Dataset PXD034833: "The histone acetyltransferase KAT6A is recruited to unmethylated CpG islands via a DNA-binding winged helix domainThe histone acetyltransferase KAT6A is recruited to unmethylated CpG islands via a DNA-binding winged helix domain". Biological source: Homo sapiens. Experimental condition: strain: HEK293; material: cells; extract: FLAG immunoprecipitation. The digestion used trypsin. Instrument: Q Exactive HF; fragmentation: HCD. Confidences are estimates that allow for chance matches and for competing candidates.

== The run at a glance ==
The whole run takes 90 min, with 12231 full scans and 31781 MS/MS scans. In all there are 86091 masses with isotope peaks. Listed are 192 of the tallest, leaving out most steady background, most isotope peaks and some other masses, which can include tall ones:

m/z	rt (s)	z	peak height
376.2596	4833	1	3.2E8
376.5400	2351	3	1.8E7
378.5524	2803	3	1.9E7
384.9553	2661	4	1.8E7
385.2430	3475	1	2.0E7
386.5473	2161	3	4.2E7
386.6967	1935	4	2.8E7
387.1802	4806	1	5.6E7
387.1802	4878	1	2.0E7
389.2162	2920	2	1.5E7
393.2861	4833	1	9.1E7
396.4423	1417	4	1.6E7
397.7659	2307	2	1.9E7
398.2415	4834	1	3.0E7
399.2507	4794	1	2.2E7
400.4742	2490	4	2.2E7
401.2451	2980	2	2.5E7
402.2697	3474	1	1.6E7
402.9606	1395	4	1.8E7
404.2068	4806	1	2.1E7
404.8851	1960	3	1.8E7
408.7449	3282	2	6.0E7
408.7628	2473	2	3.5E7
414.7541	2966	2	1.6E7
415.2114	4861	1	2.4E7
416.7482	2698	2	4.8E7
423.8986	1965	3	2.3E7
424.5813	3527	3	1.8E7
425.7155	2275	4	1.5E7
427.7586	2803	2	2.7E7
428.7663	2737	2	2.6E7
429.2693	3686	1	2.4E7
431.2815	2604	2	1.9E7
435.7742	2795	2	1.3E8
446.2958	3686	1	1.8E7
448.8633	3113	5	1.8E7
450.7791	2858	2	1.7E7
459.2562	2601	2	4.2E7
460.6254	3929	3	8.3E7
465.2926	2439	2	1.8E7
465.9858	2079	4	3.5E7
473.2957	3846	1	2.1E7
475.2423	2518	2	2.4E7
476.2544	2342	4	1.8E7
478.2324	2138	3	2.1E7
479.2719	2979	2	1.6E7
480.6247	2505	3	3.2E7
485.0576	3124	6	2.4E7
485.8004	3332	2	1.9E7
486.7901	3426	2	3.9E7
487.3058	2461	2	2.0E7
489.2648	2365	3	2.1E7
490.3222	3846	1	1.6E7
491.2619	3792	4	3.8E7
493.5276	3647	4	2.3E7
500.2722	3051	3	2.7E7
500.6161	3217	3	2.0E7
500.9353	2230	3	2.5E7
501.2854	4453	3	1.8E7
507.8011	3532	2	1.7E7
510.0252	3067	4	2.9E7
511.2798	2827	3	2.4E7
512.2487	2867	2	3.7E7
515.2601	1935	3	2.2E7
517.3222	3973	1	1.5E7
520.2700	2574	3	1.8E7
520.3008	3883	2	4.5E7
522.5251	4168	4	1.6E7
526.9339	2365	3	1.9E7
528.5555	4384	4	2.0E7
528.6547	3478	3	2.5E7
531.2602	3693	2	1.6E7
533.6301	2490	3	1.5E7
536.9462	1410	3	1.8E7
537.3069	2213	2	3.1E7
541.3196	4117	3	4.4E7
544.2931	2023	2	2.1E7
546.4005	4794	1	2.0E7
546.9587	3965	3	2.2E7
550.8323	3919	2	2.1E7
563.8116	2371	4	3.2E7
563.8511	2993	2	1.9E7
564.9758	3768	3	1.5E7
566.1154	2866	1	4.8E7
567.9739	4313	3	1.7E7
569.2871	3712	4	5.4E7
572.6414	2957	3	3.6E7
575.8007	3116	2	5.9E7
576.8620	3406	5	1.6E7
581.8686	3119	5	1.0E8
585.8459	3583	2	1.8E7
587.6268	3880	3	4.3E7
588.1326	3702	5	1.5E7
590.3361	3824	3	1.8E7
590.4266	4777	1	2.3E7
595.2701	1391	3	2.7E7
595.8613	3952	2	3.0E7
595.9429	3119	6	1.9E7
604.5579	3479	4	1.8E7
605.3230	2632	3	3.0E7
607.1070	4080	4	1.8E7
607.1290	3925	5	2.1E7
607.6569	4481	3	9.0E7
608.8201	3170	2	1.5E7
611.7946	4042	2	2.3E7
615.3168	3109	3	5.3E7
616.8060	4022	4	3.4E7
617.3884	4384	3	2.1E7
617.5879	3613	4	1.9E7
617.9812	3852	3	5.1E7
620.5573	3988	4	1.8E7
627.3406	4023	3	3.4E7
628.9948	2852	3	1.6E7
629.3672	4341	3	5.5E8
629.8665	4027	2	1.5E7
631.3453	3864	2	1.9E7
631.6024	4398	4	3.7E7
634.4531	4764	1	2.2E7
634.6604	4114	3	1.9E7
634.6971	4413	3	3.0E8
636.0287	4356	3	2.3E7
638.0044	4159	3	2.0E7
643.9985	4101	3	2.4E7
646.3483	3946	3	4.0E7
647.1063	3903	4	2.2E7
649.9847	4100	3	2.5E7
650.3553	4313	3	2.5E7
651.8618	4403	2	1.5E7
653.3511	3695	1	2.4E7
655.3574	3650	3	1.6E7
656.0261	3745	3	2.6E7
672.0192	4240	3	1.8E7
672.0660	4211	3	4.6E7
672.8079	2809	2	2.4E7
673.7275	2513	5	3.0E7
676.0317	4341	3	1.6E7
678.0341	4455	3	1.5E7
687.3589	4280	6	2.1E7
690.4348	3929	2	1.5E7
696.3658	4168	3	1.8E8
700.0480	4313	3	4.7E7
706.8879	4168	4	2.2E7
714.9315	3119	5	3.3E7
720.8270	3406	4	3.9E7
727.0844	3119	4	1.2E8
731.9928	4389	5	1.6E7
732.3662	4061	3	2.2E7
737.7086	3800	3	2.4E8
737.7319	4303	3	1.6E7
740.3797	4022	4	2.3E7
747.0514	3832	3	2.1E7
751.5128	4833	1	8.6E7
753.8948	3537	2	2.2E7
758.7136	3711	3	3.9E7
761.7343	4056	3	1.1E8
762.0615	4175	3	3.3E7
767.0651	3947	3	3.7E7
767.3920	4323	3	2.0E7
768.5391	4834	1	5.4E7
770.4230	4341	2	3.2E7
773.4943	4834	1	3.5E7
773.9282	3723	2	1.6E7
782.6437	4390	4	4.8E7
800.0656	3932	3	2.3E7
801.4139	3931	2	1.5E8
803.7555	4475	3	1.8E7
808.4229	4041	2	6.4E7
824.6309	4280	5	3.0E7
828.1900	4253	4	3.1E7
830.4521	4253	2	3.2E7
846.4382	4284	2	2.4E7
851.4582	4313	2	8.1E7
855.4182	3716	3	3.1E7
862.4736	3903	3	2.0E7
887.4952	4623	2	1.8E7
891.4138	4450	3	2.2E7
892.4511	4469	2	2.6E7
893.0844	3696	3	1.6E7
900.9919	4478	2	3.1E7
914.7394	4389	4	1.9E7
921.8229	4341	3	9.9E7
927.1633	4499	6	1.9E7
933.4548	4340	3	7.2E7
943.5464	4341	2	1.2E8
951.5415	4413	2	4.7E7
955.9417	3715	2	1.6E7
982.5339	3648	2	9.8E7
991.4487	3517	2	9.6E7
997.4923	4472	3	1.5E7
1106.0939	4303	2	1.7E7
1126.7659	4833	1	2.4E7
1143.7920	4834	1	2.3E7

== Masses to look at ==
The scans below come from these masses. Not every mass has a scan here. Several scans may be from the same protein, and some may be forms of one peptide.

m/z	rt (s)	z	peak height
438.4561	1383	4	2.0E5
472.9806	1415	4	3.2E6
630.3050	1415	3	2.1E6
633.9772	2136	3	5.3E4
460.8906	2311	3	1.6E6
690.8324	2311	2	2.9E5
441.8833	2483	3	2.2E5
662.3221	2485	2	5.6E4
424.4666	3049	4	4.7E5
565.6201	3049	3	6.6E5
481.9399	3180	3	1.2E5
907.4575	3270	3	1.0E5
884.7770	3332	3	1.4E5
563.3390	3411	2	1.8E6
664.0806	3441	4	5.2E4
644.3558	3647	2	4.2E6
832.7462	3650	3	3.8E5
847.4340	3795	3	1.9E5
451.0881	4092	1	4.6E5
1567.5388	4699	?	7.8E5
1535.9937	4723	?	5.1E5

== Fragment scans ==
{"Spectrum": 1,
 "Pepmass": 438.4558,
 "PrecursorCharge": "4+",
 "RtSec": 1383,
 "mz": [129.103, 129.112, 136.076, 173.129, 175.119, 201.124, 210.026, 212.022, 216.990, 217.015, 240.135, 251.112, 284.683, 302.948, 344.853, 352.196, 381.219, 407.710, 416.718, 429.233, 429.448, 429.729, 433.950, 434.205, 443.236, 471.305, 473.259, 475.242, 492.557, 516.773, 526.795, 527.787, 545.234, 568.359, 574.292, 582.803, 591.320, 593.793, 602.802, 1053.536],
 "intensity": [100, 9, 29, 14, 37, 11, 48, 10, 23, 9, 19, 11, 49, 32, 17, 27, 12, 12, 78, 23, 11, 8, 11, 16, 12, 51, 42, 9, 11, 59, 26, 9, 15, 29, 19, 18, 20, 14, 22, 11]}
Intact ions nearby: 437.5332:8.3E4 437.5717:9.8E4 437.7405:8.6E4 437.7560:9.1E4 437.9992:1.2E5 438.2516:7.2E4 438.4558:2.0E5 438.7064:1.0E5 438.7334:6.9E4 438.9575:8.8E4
Peak labels: 175.119 y1 +R, 352.196 y5(2+), 416.718 y6(2+) +E, 473.259 y7(2+) +L, 516.773 y8(2+) +S, 344.853 y8(3+), 574.292 y9(2+) +D, 602.802 y10(2+) +G, 443.236 y3-NH3, 407.710 y6-H2O(2+), 593.793 y10-H2O(2+), 240.135 b2-H2O, 433.950 precursor-H2O(4+), 434.205 precursor-NH3(4+), 129.112 R immonium
Candidate: EKEC[Carbamidomethyl]GDSLEKDRER
Certainty: secure
Protein: MAX gene-associated protein (MGA, Q8IWI9)

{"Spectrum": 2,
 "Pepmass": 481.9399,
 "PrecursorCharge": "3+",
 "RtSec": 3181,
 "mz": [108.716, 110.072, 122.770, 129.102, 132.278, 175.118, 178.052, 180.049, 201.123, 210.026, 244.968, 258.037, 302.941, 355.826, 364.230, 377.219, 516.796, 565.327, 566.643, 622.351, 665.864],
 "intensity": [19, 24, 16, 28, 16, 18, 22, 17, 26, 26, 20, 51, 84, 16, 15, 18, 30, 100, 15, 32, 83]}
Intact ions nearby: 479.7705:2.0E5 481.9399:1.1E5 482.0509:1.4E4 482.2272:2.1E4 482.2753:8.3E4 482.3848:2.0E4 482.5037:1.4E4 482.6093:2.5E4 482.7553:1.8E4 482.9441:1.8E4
Peak labels: 175.118 y1 +R, 364.230 y6(2+), 516.796 y9(2+) +SAF, 565.327 y10(2+) +P, 377.219 y10(3+), 622.351 y11(2+) +N, 665.864 y12(2+) +S, 201.123 b2 +IS
Candidate: ISNPSAFSIVPRR
Certainty: secure
Protein: MAX gene-associated protein (MGA, Q8IWI9)

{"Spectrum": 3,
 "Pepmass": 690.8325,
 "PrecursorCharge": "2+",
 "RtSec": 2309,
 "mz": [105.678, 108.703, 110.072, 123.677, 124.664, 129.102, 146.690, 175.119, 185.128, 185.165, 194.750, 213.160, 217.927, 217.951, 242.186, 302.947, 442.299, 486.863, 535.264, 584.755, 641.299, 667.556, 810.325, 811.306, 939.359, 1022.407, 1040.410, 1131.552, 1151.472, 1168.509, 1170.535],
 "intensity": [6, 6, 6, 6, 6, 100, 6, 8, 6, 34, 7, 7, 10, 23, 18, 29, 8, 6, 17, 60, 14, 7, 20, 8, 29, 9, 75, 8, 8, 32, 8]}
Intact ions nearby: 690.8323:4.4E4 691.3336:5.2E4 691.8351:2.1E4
Peak labels: 175.119 y1 +R, 535.264 y4 +SWS, 810.325 y6 +C[Carbamidomethyl]D, 939.359 y7 +E, 1040.410 y8 +T, 1168.509 y9 +K, 584.755 y9(2+), 641.299 y10(2+) +L, 213.160 b2 +VL, 442.299 b4 +KT, 1022.407 y8-H2O, 1151.472 y9-NH3, 185.165 a2, 242.186 internal-LK
Candidate: VLKTEC[Carbamidomethyl]DSWSR
Certainty: secure
Protein: MAX gene-associated protein (MGA, Q8IWI9)

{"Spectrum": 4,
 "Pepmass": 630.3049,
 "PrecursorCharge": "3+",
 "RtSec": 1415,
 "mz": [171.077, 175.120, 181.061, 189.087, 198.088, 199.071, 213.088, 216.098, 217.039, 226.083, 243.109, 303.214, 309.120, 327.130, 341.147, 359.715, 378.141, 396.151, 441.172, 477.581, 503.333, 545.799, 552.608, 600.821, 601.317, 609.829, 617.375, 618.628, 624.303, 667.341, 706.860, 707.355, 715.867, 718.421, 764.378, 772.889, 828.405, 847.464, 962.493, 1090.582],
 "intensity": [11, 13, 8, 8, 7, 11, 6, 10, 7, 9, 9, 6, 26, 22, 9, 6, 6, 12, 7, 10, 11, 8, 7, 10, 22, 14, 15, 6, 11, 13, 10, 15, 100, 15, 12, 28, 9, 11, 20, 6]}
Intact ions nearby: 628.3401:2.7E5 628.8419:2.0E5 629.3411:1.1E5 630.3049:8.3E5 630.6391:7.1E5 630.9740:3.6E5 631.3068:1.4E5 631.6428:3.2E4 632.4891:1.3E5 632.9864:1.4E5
Peak labels: 175.120 y1 +R, 303.214 y2 +K, 503.333 y4 +SI, 617.375 y5 +N, 718.421 y6 +T, 359.715 y6(2+), 847.464 y7 +E, 962.493 y8 +D, 1090.582 y9 +K, 545.799 y9(2+), 609.829 y10(2+) +Q, 667.341 y11(2+) +D, 715.867 y12(2+) +P, 772.889 y13(2+) +N, 600.821 y10-H2O(2+), 601.317 y10-NH3(2+), 706.860 y12-H2O(2+), 707.355 y12-NH3(2+), 764.378 y13-NH3(2+), 828.405 y14-NH3(2+), 199.071 b2-H2O, 327.130 b3-H2O, 441.172 b4-H2O, 189.087 a2, 624.303 precursor-H2O(3+), 198.088 internal-SQ-H2O, 213.088 internal-PD, 216.098 internal-SQ, 243.109 internal-QN, 341.147 internal-PDQ
Candidate: ESQNPDQKDETNSIKR
Certainty: secure
Protein: MAX gene-associated protein (MGA, Q8IWI9)

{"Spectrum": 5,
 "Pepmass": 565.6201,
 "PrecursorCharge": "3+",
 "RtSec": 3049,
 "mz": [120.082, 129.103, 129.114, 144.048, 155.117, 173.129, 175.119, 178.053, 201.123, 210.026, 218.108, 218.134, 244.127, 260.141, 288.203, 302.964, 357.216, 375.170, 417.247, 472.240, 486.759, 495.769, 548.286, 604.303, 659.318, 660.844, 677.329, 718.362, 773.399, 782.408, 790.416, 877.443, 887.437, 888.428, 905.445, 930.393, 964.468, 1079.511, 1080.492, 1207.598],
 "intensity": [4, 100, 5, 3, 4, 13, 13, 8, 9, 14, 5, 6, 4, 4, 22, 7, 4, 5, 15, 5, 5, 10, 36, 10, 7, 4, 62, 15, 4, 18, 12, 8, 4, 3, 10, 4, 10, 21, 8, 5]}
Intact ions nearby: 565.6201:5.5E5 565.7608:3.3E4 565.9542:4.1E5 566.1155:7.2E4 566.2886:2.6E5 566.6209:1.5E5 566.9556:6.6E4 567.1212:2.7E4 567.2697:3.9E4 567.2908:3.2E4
Peak labels: 175.119 y1 +R, 288.203 y2 +L, 417.247 y3 +E, 548.286 y4 +M, 677.329 y5 +E, 790.416 y6 +I, 877.443 y7 +S, 964.468 y8 +S, 1079.511 y9 +D, 1207.598 y10 +K, 604.303 y10(2+), 660.844 y11(2+) +L, 718.362 y12(2+) +D, 782.408 y13(2+) +K, 260.141 b2 +MK, 375.170 b3 +D, 905.445 b8, 659.318 y5-H2O, 773.399 y6-NH3, 887.437 b8-H2O, 173.129 internal-SI-CO, 201.123 internal-SI, 357.216 internal-KDL, 472.240 internal-DLKD, 129.114 R immonium
Candidate: MKDLKDSSIEMELR
Certainty: secure
Protein: MAX gene-associated protein (MGA, Q8IWI9)

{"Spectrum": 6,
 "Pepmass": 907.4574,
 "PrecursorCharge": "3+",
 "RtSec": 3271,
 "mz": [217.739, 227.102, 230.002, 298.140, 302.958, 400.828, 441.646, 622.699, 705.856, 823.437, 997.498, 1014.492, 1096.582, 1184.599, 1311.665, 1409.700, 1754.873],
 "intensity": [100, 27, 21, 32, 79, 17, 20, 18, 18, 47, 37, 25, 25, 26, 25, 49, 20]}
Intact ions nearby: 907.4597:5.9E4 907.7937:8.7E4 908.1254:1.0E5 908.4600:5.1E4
Peak labels: 823.437 y7, 997.498 y9 +SS, 1096.582 y10 +V, 1409.700 y13 +PES, 1311.665 b14, 298.140 internal-PAE
Candidate: AIDGGKNTSGLPAEPESVSSPPTLHMK
Certainty: uncertain
Protein: MAX gene-associated protein (MGA, Q8IWI9), if the peptide is right

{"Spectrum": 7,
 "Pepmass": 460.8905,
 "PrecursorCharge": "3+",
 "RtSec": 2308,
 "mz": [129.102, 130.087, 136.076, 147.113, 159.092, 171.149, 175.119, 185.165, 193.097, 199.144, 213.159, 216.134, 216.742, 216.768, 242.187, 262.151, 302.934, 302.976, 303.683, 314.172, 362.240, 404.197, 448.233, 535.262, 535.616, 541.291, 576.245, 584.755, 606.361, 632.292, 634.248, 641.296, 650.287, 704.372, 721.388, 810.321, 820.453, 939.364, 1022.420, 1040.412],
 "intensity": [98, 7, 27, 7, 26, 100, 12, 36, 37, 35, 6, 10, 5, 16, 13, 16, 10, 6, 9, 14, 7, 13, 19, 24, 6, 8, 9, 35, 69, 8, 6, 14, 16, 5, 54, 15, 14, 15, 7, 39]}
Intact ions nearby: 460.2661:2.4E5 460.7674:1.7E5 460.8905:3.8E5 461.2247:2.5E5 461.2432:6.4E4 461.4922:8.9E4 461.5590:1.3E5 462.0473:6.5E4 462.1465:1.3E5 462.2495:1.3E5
Same neutral mass as scan 3, in a different charge state and at about the same time. Recurring here: that scan's b2, y1, y4, y6, y7, y8, y9(2+) and y10(2+).
Peak labels: 175.119 y1 +R, 262.151 y2 +S, 448.233 y3 +W, 535.262 y4 +S, 650.287 y5 +D, 810.321 y6 +C[Carbamidomethyl], 939.364 y7 +E, 1040.412 y8 +T, 584.755 y9(2+) +K, 641.296 y10(2+) +L, 213.159 b2 +VL, 576.245 y9-NH3(2+), 632.292 y10-H2O(2+), 185.165 a2, 159.092 W immonium
Candidate: VLKTEC[Carbamidomethyl]DSWSR
Certainty: secure
Protein: MAX gene-associated protein (MGA, Q8IWI9)
Probable co-eluting peptide: VVDPFSKK (2+, m/z 460.27): 147.113 y1, 199.144 b2, 314.172 b3, 362.240 y3, 606.361 y5, 721.388 y6, 820.453 y7

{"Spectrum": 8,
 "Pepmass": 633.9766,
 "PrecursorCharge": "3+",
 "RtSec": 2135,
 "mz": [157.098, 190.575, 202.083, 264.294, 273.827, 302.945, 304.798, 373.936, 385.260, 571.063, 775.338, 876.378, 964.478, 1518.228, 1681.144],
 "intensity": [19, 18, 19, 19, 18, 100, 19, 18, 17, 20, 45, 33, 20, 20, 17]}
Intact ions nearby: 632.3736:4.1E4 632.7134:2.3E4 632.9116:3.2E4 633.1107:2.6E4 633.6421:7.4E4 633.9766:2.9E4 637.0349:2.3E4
Peak labels: 775.338 y7, 876.378 y8 +T, 157.098 b2 +VG
Candidate: VGSVGHKMNLTGNDQEGR isolated at M+1
Certainty: uncertain
Protein: MAX gene-associated protein (MGA, Q8IWI9), if the peptide is right

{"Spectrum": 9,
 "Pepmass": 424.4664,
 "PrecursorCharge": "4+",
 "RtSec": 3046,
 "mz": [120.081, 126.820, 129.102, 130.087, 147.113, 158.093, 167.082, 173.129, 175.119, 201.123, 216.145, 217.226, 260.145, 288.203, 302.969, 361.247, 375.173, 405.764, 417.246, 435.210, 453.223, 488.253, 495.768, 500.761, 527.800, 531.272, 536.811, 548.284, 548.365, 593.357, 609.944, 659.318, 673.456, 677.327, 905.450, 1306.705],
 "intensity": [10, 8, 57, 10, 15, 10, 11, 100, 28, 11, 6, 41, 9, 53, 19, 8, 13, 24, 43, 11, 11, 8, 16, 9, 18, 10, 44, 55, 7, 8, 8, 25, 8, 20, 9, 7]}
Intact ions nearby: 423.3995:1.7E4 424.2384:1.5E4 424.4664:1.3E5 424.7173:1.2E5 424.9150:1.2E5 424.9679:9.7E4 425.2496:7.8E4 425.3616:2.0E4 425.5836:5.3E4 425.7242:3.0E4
The same neutral mass as scan 5, in a different charge state and at about the same time. The peaks in common include that scan's b2, b3, b8, y1, y2, y3, y4 and y5.
Peak labels: 175.119 y1 +R, 288.203 y2 +L, 417.246 y3 +E, 548.284 y4 +M, 677.327 y5 +E, 260.145 b2 +MK, 375.173 b3 +D, 488.253 b4 +L, 905.450 b8, 453.223 b8(2+), 158.093 y1-NH3, 659.318 y5-H2O, 500.761 b9-H2O(2+)
Candidate: MKDLKDSSIEMELR
Certainty: secure
Protein: MAX gene-associated protein (MGA, Q8IWI9)

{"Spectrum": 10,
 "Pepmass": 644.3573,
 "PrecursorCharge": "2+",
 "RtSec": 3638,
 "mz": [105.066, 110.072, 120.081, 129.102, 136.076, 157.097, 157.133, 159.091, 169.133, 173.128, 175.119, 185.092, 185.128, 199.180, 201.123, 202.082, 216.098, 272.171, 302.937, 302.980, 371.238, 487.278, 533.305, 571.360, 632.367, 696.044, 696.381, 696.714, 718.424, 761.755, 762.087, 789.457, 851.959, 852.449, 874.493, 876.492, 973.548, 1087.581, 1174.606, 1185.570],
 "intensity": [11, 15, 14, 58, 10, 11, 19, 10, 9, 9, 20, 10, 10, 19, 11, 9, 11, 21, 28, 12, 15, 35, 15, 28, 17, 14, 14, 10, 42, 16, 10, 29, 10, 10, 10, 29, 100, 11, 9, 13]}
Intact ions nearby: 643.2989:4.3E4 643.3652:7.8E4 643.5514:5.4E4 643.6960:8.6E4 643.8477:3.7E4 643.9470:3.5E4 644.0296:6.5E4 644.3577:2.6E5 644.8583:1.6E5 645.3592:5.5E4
Compared with scan 2, this peptide measures about 156.10 Da lighter. The peaks in common include that scan's b2 and y1. Moved by the same mass, divided by the ion's charge: scan 2's y10(2+) to 487.278 (y9(2+) here).
Peak labels: 175.119 y1 +R, 272.171 y2 +P, 371.238 y3 +V, 571.360 y5 +SI, 718.424 y6 +F, 789.457 y7 +A, 876.492 y8 +S, 973.548 y9 +P, 487.278 y9(2+), 1087.581 y10 +N, 1174.606 y11 +S, 201.123 b2 +IS, 173.128 a2, 157.097 internal-PS-CO, 185.092 internal-PS, 202.082 internal-SN, 120.081 F immonium
Candidate: ISNPSAFSIVPR
Certainty: secure
Protein: MAX gene-associated protein (MGA, Q8IWI9)

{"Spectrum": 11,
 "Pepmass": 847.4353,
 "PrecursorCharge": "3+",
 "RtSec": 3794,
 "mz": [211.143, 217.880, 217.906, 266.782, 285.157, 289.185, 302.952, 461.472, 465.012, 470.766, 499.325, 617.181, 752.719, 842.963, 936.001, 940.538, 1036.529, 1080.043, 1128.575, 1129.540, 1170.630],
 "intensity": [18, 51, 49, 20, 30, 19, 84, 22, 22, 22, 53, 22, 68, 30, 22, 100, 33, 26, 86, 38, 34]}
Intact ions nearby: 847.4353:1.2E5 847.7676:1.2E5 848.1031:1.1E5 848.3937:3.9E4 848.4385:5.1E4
Peak labels: 289.185 y3 +AAK, 499.325 y5 +PI, 940.538 y9, 470.766 y9(2+), 1170.630 y11 +VM, 1036.529 y20(2+), 1080.043 y21(2+) +S, 1128.575 y22(2+) +P, 752.719 y22(3+), 285.157 b3 +VAN, 211.143 internal-PI
Candidate: VANPSSDADGQSLKVMPC[Carbamidomethyl]LAPIAAK
Certainty: probable
Protein: MAX gene-associated protein (MGA, Q8IWI9)

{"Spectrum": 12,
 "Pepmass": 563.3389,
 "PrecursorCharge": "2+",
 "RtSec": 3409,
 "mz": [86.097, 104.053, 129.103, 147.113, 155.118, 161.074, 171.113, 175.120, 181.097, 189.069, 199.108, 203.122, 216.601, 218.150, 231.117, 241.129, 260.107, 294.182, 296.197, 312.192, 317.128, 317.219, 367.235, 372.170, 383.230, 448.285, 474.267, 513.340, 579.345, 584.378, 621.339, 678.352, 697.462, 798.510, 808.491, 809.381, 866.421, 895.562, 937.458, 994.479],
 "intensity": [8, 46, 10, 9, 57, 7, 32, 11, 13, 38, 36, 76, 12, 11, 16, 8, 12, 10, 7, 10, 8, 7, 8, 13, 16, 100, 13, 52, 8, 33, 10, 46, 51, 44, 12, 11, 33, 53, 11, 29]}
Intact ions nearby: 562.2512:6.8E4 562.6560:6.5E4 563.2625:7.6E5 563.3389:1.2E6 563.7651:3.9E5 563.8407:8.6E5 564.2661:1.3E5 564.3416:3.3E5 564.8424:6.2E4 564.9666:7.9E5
Peak labels: 147.113 y1 +K, 218.150 y2 +A, 317.219 y3 +V, 513.340 y5 +PV, 584.378 y6 +A, 697.462 y7 +L, 798.510 y8 +T, 895.562 y9 +P, 448.285 y9(2+), 231.117 b2 +VM, 129.103 y1-H2O, 203.122 a2, 171.113 internal-VA, 181.097 internal-PT-H2O, 199.108 internal-PT, 294.182 internal-PTL-H2O, 296.197 internal-PVV, 312.192 internal-PTL, 367.235 internal-APVV, 383.230 internal-PTLA, 86.097 L/I immonium, 104.053 M immonium
Candidate: VMPTLAPVVAK
Certainty: secure
Protein: MAX gene-associated protein (MGA, Q8IWI9)
Probable co-eluting peptide: MGAGMGFGLER (2+, m/z 563.26): 175.120 y1, 189.069 b2, 260.107 b3, 317.128 b4, 474.267 y4, 621.339 y5, 866.421 y8, 937.458 y9, 994.479 y10

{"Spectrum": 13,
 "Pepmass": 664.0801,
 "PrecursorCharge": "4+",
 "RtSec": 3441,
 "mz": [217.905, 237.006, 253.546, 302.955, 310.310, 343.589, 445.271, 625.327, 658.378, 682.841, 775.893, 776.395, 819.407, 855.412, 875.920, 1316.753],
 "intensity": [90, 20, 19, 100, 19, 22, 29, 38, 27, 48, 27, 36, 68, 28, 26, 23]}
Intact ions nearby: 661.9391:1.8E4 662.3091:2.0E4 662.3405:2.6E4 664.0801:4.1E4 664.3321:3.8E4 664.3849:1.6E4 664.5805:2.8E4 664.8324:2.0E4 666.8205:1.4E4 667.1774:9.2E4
Peak labels: 625.327 y10(2+), 682.841 y11(2+) +D, 775.893 y13(2+) +SV, 819.407 y14(2+) +S, 776.395 y13(2+) iso1
Candidate: ISKQQEGSSASSVDLGQMFIN[Deamidated]NRR
Certainty: outside chance
Close rivals: ISKQQEGSSASSVDLGQMFINN[Deamidated]RR - outside chance; ISKQQEGSSASSVDLGQ[Deamidated]MFINNRR - outside chance
Too few site-determining ions to place the modification firmly.
Protein: MAX gene-associated protein (MGA, Q8IWI9), if the peptide is right

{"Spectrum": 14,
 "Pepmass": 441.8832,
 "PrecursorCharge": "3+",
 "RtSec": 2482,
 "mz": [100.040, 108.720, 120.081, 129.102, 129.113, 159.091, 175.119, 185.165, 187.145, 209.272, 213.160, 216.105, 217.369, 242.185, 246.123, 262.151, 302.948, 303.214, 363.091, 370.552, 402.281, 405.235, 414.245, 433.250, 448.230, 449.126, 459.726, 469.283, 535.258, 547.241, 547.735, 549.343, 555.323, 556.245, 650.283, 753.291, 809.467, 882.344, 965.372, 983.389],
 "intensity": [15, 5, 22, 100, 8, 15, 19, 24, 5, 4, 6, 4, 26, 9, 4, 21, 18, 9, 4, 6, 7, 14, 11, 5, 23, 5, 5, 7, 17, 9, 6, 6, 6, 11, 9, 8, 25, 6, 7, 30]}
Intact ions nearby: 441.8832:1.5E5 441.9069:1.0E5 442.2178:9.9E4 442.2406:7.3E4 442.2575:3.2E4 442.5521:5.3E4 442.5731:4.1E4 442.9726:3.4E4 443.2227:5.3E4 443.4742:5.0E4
Against scan 7, the neutral mass is about 57.02 Da lighter. The peaks in common include scan 7's b2, y1, y2, y3, y4 and y5. Moved by the same mass, divided by the ion's charge: scan 7's y6 to 753.291, y7 to 882.344, y8 to 983.389, y9(2+) to 556.245.
Peak labels: 175.119 y1 +R, 262.151 y2 +S, 448.230 y3 +W, 535.258 y4 +S, 650.283 y5 +D, 753.291 y6 +C, 882.344 y7 +E, 983.389 y8 +T, 556.245 y9(2+) +K, 213.160 b2 +VL, 216.105 y3-NH3(2+), 965.372 y8-H2O, 547.241 y9-H2O(2+), 547.735 y9-NH3(2+), 185.165 a2, 129.113 R immonium, 159.091 W immonium
Candidate: VLKTECDSWSR
Certainty: secure
Protein: MAX gene-associated protein (MGA, Q8IWI9)

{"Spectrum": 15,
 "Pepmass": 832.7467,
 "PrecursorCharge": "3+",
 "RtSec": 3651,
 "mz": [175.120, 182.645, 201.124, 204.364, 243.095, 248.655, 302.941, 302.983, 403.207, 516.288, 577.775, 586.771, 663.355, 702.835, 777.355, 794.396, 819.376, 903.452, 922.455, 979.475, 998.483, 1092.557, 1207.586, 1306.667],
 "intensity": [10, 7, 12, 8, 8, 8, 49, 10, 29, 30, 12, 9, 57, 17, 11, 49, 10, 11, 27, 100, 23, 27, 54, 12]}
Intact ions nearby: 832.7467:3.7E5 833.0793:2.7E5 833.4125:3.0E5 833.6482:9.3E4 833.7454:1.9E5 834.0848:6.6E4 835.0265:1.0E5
Peak labels: 175.120 y1 +R, 403.207 y3 +NN, 516.288 y4 +I, 663.355 y5 +F, 794.396 y6 +M, 922.455 y7 +Q, 979.475 y8 +G, 1092.557 y9 +L, 1207.586 y10 +D, 1306.667 y11 +V, 201.124 b2 +IS, 702.835 b14(2+), 998.483 b10-H2O, 586.771 b12-H2O(2+)
Candidate: ISKQQEGSSASSVDLGQMFINNR
Certainty: secure
Protein: MAX gene-associated protein (MGA, Q8IWI9)

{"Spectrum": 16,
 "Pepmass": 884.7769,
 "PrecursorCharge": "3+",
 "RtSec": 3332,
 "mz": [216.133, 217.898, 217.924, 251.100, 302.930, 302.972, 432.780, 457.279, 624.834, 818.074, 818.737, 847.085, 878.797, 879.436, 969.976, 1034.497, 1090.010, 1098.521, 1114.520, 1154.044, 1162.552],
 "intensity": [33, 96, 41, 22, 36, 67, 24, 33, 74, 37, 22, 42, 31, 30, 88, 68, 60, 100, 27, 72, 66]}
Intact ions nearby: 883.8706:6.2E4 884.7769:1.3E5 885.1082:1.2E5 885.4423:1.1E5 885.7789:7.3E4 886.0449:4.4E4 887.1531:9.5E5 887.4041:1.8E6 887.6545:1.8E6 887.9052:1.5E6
Peak labels: 624.834 y10(2+), 969.976 y18(2+), 1034.497 y19(2+) +E, 1098.521 y20(2+) +Q, 1162.552 y21(2+) +Q, 818.074 y22(3+) +K, 847.085 y23(3+) +S, 457.279 b4, 1090.010 y20-NH3(2+), 1154.044 y21-NH3(2+), 216.133 internal-SK
Candidate: ISKQQEGSSASSVDLGQMFINNRR
Certainty: uncertain
Protein: MAX gene-associated protein (MGA, Q8IWI9), if the peptide is right

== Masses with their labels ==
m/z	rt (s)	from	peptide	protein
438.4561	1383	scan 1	EKEC[Carbamidomethyl]GDSLEKDRER	MGA
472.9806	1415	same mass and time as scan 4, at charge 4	ESQNPDQKDETNSIKR	MGA
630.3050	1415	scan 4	ESQNPDQKDETNSIKR	MGA
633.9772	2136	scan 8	VGSVGHKMNLTGNDQEGR isolated at M+1 (uncertain)	MGA, if the peptide is right
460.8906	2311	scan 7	VLKTEC[Carbamidomethyl]DSWSR	MGA
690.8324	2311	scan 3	VLKTEC[Carbamidomethyl]DSWSR	MGA
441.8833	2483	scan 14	VLKTECDSWSR	MGA
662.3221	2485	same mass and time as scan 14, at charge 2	VLKTECDSWSR	MGA
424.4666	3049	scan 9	MKDLKDSSIEMELR	MGA
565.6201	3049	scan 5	MKDLKDSSIEMELR	MGA
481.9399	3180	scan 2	ISNPSAFSIVPRR	MGA
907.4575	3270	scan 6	AIDGGKNTSGLPAEPESVSSPPTLHMK (uncertain)	MGA, if the peptide is right
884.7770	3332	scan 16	ISKQQEGSSASSVDLGQMFINNRR (uncertain)	MGA, if the peptide is right
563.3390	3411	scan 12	VMPTLAPVVAK	MGA
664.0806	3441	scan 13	ISKQQEGSSASSVDLGQMFIN[Deamidated]NRR (only a guess)	MGA, if the peptide is right
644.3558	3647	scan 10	ISNPSAFSIVPR	MGA
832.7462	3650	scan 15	ISKQQEGSSASSVDLGQMFINNR	MGA
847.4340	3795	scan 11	VANPSSDADGQSLKVMPC[Carbamidomethyl]LAPIAAK	MGA
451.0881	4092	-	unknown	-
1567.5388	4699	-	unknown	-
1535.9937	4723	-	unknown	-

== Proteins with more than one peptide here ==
- Scans 1, 2, 3, 4, 5, 7, 9, 10, 11, 12, 14 and 15: 9 peptides of MAX gene-associated protein (MGA, Q8IWI9). These scans cover residues 1971-1986, 2160-2173, 2236-2259, 2544-2566, 2780-2793, 2996-3020 and 3042-3052 of its 3065 residues. Scans 6, 8, 13 and 16 may belong here too.